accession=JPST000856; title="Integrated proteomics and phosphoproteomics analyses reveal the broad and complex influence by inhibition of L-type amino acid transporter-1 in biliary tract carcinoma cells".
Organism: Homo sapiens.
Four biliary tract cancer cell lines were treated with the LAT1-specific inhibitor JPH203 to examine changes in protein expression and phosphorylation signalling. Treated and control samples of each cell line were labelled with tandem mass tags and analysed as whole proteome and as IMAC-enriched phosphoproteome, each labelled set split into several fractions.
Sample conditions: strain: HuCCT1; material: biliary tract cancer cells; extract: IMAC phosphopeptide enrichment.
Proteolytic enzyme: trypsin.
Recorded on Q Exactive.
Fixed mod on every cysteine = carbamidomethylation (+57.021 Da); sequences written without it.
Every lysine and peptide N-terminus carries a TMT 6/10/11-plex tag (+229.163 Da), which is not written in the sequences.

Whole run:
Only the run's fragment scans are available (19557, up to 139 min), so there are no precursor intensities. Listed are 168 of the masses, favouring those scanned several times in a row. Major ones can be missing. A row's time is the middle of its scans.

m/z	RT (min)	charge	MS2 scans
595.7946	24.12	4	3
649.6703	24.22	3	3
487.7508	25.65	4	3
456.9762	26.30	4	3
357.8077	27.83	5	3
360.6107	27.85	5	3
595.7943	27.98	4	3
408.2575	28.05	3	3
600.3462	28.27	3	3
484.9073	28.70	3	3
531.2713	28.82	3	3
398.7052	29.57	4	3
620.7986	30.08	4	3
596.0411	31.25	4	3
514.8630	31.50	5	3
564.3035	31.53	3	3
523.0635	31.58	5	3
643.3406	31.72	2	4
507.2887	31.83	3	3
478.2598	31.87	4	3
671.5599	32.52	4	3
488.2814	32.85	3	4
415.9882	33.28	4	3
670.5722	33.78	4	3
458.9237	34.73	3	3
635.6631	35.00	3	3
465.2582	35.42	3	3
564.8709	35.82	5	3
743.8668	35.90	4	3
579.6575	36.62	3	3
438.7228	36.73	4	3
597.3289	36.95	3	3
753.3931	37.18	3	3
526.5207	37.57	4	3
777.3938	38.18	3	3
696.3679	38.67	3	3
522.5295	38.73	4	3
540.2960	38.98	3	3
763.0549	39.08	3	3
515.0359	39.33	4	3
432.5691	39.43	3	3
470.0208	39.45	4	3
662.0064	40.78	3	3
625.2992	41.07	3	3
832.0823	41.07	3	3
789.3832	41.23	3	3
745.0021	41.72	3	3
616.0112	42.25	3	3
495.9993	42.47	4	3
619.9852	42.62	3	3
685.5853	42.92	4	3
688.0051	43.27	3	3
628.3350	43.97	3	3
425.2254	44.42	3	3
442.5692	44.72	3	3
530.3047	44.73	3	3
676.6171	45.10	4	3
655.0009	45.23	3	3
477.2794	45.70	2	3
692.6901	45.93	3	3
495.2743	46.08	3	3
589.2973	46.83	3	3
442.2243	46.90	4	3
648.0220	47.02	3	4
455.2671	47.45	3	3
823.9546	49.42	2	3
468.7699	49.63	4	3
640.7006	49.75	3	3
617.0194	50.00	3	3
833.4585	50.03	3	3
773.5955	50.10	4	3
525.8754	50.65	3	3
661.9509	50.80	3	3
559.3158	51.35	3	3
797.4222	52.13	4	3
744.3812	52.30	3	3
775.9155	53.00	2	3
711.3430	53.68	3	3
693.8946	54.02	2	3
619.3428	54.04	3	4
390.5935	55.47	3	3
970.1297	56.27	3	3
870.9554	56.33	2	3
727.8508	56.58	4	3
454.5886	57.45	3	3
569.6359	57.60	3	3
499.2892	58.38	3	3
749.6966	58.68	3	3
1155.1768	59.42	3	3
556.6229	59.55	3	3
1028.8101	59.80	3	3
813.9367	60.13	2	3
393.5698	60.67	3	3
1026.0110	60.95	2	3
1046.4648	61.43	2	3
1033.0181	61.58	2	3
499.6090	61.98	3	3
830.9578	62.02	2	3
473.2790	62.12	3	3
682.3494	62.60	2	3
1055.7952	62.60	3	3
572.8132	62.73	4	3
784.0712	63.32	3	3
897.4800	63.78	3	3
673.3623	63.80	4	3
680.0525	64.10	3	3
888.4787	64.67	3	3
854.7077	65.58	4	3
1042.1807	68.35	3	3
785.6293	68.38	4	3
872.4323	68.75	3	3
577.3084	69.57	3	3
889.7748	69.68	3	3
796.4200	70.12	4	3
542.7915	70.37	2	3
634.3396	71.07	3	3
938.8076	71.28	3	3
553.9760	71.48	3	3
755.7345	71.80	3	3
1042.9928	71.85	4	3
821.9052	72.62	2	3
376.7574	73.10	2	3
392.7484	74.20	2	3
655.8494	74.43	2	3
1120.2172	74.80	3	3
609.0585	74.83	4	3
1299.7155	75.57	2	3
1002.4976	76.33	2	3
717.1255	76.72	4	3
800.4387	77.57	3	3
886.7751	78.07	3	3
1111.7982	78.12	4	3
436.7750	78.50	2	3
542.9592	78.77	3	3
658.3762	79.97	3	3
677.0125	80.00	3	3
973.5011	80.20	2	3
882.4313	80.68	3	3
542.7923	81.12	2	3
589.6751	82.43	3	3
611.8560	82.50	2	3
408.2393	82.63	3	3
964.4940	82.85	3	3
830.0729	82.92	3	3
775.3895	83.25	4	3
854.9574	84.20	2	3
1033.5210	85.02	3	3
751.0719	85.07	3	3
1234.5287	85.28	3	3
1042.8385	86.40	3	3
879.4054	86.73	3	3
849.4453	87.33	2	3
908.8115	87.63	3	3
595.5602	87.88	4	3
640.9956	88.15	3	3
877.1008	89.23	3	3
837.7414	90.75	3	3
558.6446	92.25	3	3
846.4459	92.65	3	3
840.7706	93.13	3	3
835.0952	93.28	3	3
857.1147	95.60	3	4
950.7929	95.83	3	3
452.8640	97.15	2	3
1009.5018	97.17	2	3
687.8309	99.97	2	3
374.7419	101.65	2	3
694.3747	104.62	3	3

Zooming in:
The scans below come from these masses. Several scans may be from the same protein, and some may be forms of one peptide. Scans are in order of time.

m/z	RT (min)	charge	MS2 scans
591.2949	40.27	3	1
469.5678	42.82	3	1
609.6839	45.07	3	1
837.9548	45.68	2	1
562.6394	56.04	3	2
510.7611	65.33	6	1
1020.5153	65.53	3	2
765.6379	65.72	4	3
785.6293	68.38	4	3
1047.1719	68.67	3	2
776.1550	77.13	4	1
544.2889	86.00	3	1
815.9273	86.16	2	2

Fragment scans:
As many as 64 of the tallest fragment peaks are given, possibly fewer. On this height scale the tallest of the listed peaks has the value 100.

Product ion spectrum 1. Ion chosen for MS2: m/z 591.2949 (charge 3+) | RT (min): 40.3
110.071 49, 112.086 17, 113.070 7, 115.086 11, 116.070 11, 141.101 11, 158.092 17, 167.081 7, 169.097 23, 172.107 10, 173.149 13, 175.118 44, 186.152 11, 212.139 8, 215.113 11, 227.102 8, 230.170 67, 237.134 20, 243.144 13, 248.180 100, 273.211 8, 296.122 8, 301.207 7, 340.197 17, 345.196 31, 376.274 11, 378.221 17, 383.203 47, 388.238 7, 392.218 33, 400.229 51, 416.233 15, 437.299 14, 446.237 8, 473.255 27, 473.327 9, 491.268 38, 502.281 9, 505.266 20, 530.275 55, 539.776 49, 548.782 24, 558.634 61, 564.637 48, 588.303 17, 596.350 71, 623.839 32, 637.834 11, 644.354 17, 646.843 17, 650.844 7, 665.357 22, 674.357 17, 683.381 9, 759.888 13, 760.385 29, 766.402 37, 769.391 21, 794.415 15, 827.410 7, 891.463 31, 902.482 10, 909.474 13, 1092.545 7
Ranked matches:
  DAGGPRPES[+79.9663]PVPAGR (99%)
Source protein: Phosphatidylserine synthase 2 (PTDSS2, Q9BVG9)
Ion assignments:
  112.086 imm(R-NH3)
  141.101 int PA-CO
  158.092 y1-NH3
  169.097 int PA
  175.118 y1
  215.113 y2-NH3
  227.102 int PE
  230.170 whole tag
  345.196 b1
  383.203 y4-NH3
  388.238 a2
  392.218 b6 2+
  400.229 y4
  416.233 b2
  446.237 y9-H3PO4 2+
  473.255 b3
  502.281 a4
  505.266 b8 2+
  530.275 b4
  539.776 b9-H3PO4 2+
  558.634 precursor-H3PO4 3+
  588.303 b10-H3PO4 2+
  596.350 y6
  637.834 b11-H3PO4 2+
  665.357 y14-H3PO4 2+
  766.402 b6-NH3
  794.415 y8-H3PO4
  891.463 y9-H3PO4

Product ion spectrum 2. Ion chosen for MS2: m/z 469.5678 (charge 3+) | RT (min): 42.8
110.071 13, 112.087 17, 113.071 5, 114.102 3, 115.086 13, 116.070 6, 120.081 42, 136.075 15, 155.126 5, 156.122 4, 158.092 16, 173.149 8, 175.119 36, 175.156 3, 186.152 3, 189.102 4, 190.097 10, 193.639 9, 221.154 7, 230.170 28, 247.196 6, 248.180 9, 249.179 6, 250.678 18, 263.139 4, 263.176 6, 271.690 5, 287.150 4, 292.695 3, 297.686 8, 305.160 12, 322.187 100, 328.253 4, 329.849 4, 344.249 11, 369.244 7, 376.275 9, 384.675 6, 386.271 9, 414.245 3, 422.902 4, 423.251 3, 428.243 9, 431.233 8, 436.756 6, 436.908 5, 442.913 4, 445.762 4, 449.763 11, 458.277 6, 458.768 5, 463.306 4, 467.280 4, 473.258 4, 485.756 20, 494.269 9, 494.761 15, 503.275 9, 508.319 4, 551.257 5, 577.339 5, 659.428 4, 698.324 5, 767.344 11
Ranked matches:
  RRS[+79.9663]FNDFR (99%)
Source protein: Phosphatidylinositol 4-kinase alpha (PI4KA, P42356)
Ion assignments:
  112.087 imm(R-NH3)
  120.081 imm(F)
  158.092 y1-NH3
  175.119 y1
  193.639 b1 2+
  230.170 whole tag
  263.176 b2-NH3 2+
  271.690 b2 2+
  305.160 y2-NH3
  322.187 y2
  386.271 b1
  436.756 b5-H3PO4 2+
  436.908 precursor-H3PO4 3+
  494.269 b6-H3PO4 2+
  551.257 y4
  698.324 y5
  767.344 y6-H3PO4

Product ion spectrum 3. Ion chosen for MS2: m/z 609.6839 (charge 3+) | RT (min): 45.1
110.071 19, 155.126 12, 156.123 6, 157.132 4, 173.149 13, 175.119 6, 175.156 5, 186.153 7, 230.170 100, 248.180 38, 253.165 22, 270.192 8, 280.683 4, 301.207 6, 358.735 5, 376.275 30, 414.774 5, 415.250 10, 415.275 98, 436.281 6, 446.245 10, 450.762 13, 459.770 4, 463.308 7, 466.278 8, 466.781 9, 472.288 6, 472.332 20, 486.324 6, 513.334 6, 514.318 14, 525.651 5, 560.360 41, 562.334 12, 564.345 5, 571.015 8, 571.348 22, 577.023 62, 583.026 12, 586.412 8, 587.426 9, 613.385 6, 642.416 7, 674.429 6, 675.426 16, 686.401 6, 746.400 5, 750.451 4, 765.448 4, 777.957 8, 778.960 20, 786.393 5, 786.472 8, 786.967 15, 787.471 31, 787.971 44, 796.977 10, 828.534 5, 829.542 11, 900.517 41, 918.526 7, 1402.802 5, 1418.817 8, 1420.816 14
Ranked matches:
  KES[+79.9663]DIRPSK (99%)
Source protein: [F-actin]-monooxygenase MICAL2 (MICAL2, O94851)
Ion assignments:
  230.170 whole tag
  280.683 y3 2+
  358.735 b2 2+
  376.275 y1
  415.275 y5 2+
  450.762 b4-H3PO4 2+
  463.308 y2
  560.360 y3
  577.023 precursor-H3PO4 3+
  587.426 b1
  829.542 y5
  900.517 b4-H3PO4

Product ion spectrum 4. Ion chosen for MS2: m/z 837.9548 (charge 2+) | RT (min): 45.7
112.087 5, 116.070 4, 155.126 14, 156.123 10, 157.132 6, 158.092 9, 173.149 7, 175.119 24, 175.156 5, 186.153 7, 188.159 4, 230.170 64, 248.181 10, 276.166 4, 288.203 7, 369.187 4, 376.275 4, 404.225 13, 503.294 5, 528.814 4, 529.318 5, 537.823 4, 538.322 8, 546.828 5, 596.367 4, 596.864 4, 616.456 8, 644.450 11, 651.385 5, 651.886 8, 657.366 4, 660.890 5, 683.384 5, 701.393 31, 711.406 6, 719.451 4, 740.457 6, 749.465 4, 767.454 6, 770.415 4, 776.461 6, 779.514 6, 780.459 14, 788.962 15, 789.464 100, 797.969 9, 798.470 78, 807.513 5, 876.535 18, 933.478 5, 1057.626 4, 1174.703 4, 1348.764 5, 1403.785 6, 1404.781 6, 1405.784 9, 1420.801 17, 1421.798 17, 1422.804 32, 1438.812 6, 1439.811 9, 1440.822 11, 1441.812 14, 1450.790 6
Ranked matches:
  GKYS[+79.9663]PTVQTR (99%)
Source protein: Periplakin (PPL, O60437)
Ion assignments:
  112.087 imm(R-NH3)
  158.092 y1-NH3
  175.119 y1
  230.170 whole tag
  276.166 y2
  404.225 y3
  503.294 y4
  537.823 b6-H3PO4 2+
  616.456 a2
  644.450 b2
  651.385 b8-H3PO4 2+
  683.384 y6-H2O
  701.393 y6
  770.415 y7-H3PO4
  779.514 a3
  788.962 precursor-H3PO4 2+
  807.513 b3
  876.535 b4-H3PO4
  933.478 y8-H3PO4

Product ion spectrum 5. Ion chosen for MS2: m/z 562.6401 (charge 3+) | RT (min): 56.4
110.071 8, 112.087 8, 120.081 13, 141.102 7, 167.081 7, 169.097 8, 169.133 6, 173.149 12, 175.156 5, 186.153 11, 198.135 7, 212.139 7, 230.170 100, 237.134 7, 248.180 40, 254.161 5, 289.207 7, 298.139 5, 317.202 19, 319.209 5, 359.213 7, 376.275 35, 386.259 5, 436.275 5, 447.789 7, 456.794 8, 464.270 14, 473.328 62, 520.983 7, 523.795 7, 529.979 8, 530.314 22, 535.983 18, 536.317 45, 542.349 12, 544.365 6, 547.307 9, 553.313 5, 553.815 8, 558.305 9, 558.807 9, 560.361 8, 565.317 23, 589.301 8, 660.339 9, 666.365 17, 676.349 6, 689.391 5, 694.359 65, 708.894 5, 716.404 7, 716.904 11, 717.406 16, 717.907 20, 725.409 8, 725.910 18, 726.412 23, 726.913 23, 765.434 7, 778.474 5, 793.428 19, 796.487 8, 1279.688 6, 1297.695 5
Ranked matches:
  SFTEVPRS[+79.9663]PK (99%)
Source protein: Supervillin (SVIL, O95425)
Ion assignments:
  112.087 imm(R-NH3)
  120.081 imm(F)
  230.170 whole tag
  289.207 a1
  317.202 b1
  376.275 y1
  436.275 a2
  447.789 y6-H3PO4 2+
  464.270 b2
  473.328 y2
  523.795 b7 2+
  529.979 precursor-H3PO4 3+
  542.349 y3-H3PO4
  547.307 b3-H2O
  558.305 b8-H3PO4 2+
  558.807 b8-H3PO4 2+ isotope
  565.317 b3
  666.365 a4
  676.349 b4-H2O
  694.359 b4
  765.434 a5
  793.428 b5

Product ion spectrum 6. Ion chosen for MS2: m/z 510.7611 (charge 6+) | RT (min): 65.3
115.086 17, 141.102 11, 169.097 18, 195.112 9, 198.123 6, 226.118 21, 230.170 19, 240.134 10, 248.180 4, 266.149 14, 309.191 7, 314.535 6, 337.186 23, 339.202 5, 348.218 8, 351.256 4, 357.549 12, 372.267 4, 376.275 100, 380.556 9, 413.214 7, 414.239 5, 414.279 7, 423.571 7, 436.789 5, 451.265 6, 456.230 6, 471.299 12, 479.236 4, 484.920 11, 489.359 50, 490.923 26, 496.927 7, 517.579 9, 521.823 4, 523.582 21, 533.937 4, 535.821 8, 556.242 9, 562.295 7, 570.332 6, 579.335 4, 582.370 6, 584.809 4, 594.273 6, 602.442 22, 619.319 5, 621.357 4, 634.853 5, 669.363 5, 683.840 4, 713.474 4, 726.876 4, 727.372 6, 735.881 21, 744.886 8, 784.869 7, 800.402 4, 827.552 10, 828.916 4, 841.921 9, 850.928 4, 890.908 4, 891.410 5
Ranked matches:
  KRES[+79.9663]ES[+79.9663]ESDETPPAAPQLIK (65%)
  KRES[+79.9663]ESESDET[+79.9663]PPAAPQLIK (25%)
  KRES[+79.9663]ESES[+79.9663]DETPPAAPQLIK (5%)
Source protein: H/ACA ribonucleoprotein complex subunit DKC1 (DKC1, O60832)
Ion assignments (best match):
  230.170 whole tag
  240.134 int PAA
  266.149 int PPA
  337.186 int PPAA
  339.202 int PQL
  372.267 b2 2+
  376.275 y1
  414.279 y5 2+
  436.789 b3 2+
  471.299 b4-H3PO4 2+
  489.359 y2
  535.821 b5-H3PO4 2+
  556.242 b9 3+
  562.295 int PPAAPQ
  582.370 y9 2+
  584.809 b5 2+
  602.442 y3
  619.319 b6-H3PO4 2+
  683.840 b7-H3PO4 2+
  713.474 y4-NH3
  784.869 b9-H3PO4 2+
  827.552 y5

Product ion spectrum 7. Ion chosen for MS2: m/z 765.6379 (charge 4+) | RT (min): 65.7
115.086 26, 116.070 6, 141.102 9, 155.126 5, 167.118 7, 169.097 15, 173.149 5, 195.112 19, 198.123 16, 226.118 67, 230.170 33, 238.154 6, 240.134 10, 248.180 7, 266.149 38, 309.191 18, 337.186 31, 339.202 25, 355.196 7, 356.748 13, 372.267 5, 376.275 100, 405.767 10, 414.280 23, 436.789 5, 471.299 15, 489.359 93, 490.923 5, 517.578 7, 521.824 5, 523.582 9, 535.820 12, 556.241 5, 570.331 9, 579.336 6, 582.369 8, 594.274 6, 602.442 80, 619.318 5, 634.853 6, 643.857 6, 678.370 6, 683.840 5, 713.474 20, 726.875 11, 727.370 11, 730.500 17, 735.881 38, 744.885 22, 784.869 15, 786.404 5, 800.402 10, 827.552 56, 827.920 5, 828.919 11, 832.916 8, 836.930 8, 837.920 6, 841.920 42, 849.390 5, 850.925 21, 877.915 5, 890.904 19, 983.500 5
Ranked matches:
  KRES[+79.9663]ESES[+79.9663]DETPPAAPQLIK (50%)
  KRES[+79.9663]ES[+79.9663]ESDETPPAAPQLIK (35%)
  KRES[+79.9663]ESESDET[+79.9663]PPAAPQLIK (10%)
Source protein: H/ACA ribonucleoprotein complex subunit DKC1 (DKC1, O60832)
Ion assignments (best match):
  141.102 int PA-CO
  167.118 int PP-CO
  169.097 int PA
  195.112 int PP
  198.123 int PQ-CO
  226.118 int PQ
  230.170 whole tag
  240.134 int PAA
  266.149 int PPA
  337.186 int PPAA
  339.202 int PQL
  372.267 b2 2+
  376.275 y1
  405.767 y5-NH3 2+
  414.280 y5 2+
  436.789 b3 2+
  471.299 b4-H3PO4 2+
  489.359 y2
  535.820 b5-H3PO4 2+
  556.241 b9 3+
  579.336 b6-H3PO4 2+
  582.369 y9 2+
  602.442 y3
  619.318 b6-H2O 2+
  643.857 b7-H3PO4 2+
  683.840 b7-H2O 2+
  713.474 y4-NH3
  730.500 y4
  784.869 b9-H3PO4 2+
  827.552 y5
  849.390 b10-H3PO4 2+

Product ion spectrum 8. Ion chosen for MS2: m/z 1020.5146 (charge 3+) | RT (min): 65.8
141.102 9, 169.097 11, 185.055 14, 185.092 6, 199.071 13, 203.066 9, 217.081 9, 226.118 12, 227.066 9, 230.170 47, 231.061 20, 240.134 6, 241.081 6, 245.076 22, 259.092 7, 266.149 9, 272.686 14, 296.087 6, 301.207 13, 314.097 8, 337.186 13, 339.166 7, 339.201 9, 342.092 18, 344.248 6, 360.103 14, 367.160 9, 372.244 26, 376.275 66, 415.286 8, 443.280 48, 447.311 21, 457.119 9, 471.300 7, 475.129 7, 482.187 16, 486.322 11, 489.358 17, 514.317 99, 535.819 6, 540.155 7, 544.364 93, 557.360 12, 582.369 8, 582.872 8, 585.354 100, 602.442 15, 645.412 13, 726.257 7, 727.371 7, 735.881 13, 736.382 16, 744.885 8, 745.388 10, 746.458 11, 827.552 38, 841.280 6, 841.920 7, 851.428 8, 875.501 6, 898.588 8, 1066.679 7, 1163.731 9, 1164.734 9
Ranked matches:
  KRES[+79.9663]ESESDET[+79.9663]PPAAPQLIK (90%)
Source protein: H/ACA ribonucleoprotein complex subunit DKC1 (DKC1, O60832)
Ion assignments:
  230.170 whole tag
  376.275 y1
  471.300 b4-H3PO4 2+
  489.358 y2
  535.819 b5-H3PO4 2+
  582.369 y9 2+
  582.872 y9 2+ isotope
  602.442 y3
  744.885 b9-H3PO4 2+
  745.388 b9-H3PO4 2+ isotope
  827.552 y5
  898.588 y6
  1066.679 y8
  1163.731 y9
  1164.734 y9 isotope

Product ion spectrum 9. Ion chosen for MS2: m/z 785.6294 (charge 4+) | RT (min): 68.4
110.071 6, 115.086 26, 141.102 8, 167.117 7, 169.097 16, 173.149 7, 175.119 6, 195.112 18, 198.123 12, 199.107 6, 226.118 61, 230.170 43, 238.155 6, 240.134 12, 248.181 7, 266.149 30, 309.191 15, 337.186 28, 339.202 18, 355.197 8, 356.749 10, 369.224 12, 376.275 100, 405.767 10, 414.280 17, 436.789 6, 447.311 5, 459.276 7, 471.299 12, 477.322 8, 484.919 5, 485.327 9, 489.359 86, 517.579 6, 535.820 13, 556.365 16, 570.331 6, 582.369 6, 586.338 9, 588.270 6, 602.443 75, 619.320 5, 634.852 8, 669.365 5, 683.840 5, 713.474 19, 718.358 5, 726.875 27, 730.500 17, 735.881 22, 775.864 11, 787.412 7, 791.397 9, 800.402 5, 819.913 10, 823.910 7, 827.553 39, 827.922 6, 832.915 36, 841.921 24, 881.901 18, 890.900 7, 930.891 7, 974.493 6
Against scan 8, the neutral mass is about 79.97 Da heavier. Recurring here: scan 8's y1, y2, y3, y5 and y9 2+.
Ranked matches:
  KRES[+79.9663]ES[+79.9663]ESDET[+79.9663]PPAAPQLIK (65%)
  KRES[+79.9663]ES[+79.9663]ES[+79.9663]DETPPAAPQLIK (30%)
Source protein: H/ACA ribonucleoprotein complex subunit DKC1 (DKC1, O60832)
Ion assignments (best match):
  230.170 whole tag
  240.134 int PAA
  266.149 int PPA
  337.186 int PPAA
  339.202 int PQL
  376.275 y1
  405.767 y5-NH3 2+
  414.280 y5 2+
  436.789 b3 2+
  471.299 b4-H3PO4 2+
  489.359 y2
  535.820 b5-H3PO4 2+
  582.369 y9 2+
  602.443 y3
  619.320 b6-H3PO4 2+
  683.840 b7-H3PO4 2+
  713.474 y4-NH3
  730.500 y4
  827.553 y5

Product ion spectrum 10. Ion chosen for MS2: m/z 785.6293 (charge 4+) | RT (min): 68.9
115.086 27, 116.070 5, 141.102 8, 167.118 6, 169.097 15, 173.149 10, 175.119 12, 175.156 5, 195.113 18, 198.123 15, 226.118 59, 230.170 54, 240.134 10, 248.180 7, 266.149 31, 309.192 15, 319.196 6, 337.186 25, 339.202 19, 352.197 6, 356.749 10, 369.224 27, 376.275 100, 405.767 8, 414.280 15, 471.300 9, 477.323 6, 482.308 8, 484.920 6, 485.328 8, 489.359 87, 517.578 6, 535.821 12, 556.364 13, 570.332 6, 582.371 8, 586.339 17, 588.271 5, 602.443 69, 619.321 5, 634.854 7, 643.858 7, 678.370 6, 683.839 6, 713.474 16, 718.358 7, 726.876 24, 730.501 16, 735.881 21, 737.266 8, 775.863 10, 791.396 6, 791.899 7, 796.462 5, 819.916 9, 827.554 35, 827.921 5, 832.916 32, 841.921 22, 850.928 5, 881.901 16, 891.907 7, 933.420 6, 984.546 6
Relative to scan 8, the neutral mass is about 79.97 Da heavier. Shared peaks include that scan's y1, y2, y3, y5 and y9 2+.
Ranked matches:
  KRES[+79.9663]ES[+79.9663]ESDET[+79.9663]PPAAPQLIK (60%)
  KRES[+79.9663]ES[+79.9663]ES[+79.9663]DETPPAAPQLIK (30%)
  KRES[+79.9663]ESES[+79.9663]DET[+79.9663]PPAAPQLIK (10%)
Source protein: H/ACA ribonucleoprotein complex subunit DKC1 (DKC1, O60832)
Ion assignments (best match):
  230.170 whole tag
  240.134 int PAA
  266.149 int PPA
  337.186 int PPAA
  339.202 int PQL
  376.275 y1
  405.767 y5-NH3 2+
  414.280 y5 2+
  471.300 b4-H3PO4 2+
  489.359 y2
  535.821 b5-H3PO4 2+
  582.371 y9 2+
  602.443 y3
  619.321 b6-H3PO4 2+
  683.839 b7-H3PO4 2+
  713.474 y4-NH3
  730.501 y4
  827.554 y5

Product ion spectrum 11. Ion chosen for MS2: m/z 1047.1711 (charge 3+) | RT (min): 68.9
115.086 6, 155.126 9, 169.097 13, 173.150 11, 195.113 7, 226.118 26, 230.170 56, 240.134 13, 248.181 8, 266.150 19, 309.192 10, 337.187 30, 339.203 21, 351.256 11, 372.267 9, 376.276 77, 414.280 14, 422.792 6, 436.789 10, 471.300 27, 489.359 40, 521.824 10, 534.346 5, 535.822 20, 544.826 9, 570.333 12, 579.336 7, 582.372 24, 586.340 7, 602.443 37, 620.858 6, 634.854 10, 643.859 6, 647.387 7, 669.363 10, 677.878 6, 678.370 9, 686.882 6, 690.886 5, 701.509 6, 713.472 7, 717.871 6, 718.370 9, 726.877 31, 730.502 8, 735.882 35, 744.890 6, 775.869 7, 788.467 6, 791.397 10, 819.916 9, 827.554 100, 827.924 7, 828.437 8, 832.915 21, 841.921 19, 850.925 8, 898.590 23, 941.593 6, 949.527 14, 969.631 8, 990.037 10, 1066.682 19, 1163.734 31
Compared with scan 8, the neutral mass is about 79.97 Da heavier. The peaks in common include scan 8's y1, y2, y3, y5, y6, y8, y9 and y9 2+.
Ranked matches:
  KRES[+79.9663]ESES[+79.9663]DET[+79.9663]PPAAPQLIK (95%)
Source protein: H/ACA ribonucleoprotein complex subunit DKC1 (DKC1, O60832)
Ion assignments:
  169.097 int PA
  195.113 int PP
  226.118 int PQ
  230.170 whole tag
  240.134 int PAA
  266.150 int PPA
  337.187 int PPAA
  339.203 int PQL
  372.267 b2 2+
  376.276 y1
  414.280 y5 2+
  436.789 b3 2+
  471.300 b4-H3PO4 2+
  489.359 y2
  535.822 b5-H3PO4 2+
  579.336 b6-H3PO4 2+
  582.372 y9 2+
  602.443 y3
  643.859 b7-H3PO4 2+
  713.472 y4-NH3
  730.502 y4
  827.554 y5
  898.590 y6
  941.593 b4-H3PO4
  969.631 y7
  1066.682 y8
  1163.734 y9

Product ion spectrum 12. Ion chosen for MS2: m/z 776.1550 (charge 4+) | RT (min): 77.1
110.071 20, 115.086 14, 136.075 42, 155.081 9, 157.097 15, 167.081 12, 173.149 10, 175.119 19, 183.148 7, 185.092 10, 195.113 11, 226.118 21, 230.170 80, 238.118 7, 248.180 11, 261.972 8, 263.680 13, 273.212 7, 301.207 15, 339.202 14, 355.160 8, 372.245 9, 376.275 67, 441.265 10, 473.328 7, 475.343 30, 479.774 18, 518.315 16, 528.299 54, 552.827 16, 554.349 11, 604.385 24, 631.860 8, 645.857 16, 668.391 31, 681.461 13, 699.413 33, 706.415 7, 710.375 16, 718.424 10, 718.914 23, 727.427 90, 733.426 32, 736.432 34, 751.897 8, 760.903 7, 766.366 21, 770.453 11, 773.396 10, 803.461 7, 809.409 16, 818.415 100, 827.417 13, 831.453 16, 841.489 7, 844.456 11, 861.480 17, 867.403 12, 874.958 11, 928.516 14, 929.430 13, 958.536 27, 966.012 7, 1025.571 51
Ranked matches:
  AFKTES[+79.9663]GEETDLISPPQEEVK (90%)
  AFKT[+79.9663]ESGEETDLISPPQEEVK (10%)
Source protein: Trans-Golgi network integral membrane protein 2 (TGOLN2, O43493)
Ion assignments (best match):
  230.170 whole tag
  273.212 a1
  301.207 b1
  355.160 int PQE
  376.275 y1
  475.343 y2
  479.774 y6 2+
  518.315 b5 2+
  528.299 y7 2+
  552.827 b6-H3PO4 2+
  604.385 y3
  645.857 b8-H3PO4 2+
  710.375 b9-H3PO4 2+
  733.426 y4
  760.903 b10-H3PO4 2+
  818.415 b11-H3PO4 2+
  844.456 y5-NH3
  861.480 y5
  867.403 b11 2+
  874.958 b12-H3PO4 2+
  958.536 y6

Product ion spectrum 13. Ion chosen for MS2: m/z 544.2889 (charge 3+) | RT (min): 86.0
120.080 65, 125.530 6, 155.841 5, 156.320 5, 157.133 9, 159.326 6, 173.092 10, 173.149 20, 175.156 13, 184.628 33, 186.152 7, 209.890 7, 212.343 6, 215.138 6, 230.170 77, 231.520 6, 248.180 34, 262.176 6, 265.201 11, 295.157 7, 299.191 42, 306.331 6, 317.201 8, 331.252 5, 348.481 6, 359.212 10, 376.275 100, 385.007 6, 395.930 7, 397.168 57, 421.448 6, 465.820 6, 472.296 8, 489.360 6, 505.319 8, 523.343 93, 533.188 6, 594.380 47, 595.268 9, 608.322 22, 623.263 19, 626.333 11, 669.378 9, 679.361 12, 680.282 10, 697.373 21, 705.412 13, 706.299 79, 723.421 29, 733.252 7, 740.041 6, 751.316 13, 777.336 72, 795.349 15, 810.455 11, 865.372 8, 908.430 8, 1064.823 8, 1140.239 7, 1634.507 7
Ranked matches:
  S[+79.9663]PETALEAFK (99%)
Source protein: Isoform 3 of Formin-1 (FMN1, Q68DA7-3)
Ion assignments:
  120.080 imm(F)
  173.092 int TA
  230.170 whole tag
  262.176 y2 2+
  376.275 y1
  397.168 b1
  523.343 y2
  594.380 y3
  595.268 a3
  623.263 b3
  626.333 b4-H3PO4
  697.373 b5-H3PO4
  705.412 y4-H2O
  706.299 b4-H2O
  723.421 y4
  777.336 b5-H2O
  795.349 b5
  810.455 b6-H3PO4
  908.430 b6

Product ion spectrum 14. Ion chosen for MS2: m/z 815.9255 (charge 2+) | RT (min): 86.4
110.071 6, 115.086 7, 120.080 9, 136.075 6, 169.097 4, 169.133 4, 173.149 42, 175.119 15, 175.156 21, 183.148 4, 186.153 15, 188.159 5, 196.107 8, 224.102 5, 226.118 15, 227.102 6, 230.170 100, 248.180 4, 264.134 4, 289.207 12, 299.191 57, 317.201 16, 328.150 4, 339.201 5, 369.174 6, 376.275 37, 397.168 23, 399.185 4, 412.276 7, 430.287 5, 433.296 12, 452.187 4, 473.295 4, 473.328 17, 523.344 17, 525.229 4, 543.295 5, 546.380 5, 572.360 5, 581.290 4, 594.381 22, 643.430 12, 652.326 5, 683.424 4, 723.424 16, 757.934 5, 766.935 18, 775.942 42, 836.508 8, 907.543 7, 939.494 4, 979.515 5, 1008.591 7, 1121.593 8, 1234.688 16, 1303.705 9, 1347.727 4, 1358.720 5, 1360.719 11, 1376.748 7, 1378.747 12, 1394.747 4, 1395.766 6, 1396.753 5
The same neutral mass as scan 13, in a different charge state and at about the same time. Recurring here: that scan's b1, y1, y2, y3 and y4.
Ranked matches:
  S[+79.9663]PETALEAFK (99%)
Source protein: Isoform 3 of Formin-1 (FMN1, Q68DA7-3)
Ion assignments:
  120.080 imm(F)
  230.170 whole tag
  328.150 int PET
  369.174 a1
  376.275 y1
  397.168 b1
  399.185 int PETA
  523.344 y2
  594.381 y3
  723.424 y4
  766.935 precursor-H3PO4 2+
  836.508 y5
  907.543 y6
  939.494 b7-H3PO4
  1008.591 y7
  1234.688 y9

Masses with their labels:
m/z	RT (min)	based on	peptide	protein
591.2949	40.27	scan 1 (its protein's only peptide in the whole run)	DAGGPRPES[+79.9663]PVPAGR	PTDSS2 (rests on one peptide)
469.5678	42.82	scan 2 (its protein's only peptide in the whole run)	RRS[+79.9663]FNDFR	PI4KA (rests on one peptide)
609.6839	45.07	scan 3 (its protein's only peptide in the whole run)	KES[+79.9663]DIRPSK	MICAL2 (rests on one peptide)
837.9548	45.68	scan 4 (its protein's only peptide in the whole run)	GKYS[+79.9663]PTVQTR	PPL (rests on one peptide)
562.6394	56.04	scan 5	SFTEVPRS[+79.9663]PK	SVIL
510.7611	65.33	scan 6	KRES[+79.9663]ES[+79.9663]ESDETPPAAPQLIK (site uncertain)	DKC1
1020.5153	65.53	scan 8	KRES[+79.9663]ESESDET[+79.9663]PPAAPQLIK	DKC1
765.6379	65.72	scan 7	KRES[+79.9663]ESES[+79.9663]DETPPAAPQLIK (site uncertain)	DKC1
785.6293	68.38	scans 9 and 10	KRES[+79.9663]ES[+79.9663]ESDET[+79.9663]PPAAPQLIK (site uncertain)	DKC1
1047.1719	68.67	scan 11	KRES[+79.9663]ESES[+79.9663]DET[+79.9663]PPAAPQLIK	DKC1
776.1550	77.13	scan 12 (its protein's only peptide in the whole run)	AFKTES[+79.9663]GEETDLISPPQEEVK (site uncertain)	TGOLN2 (rests on one peptide)
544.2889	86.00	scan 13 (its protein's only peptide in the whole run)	S[+79.9663]PETALEAFK	FMN1 (rests on one peptide)
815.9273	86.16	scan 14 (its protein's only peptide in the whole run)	S[+79.9663]PETALEAFK	FMN1 (rests on one peptide)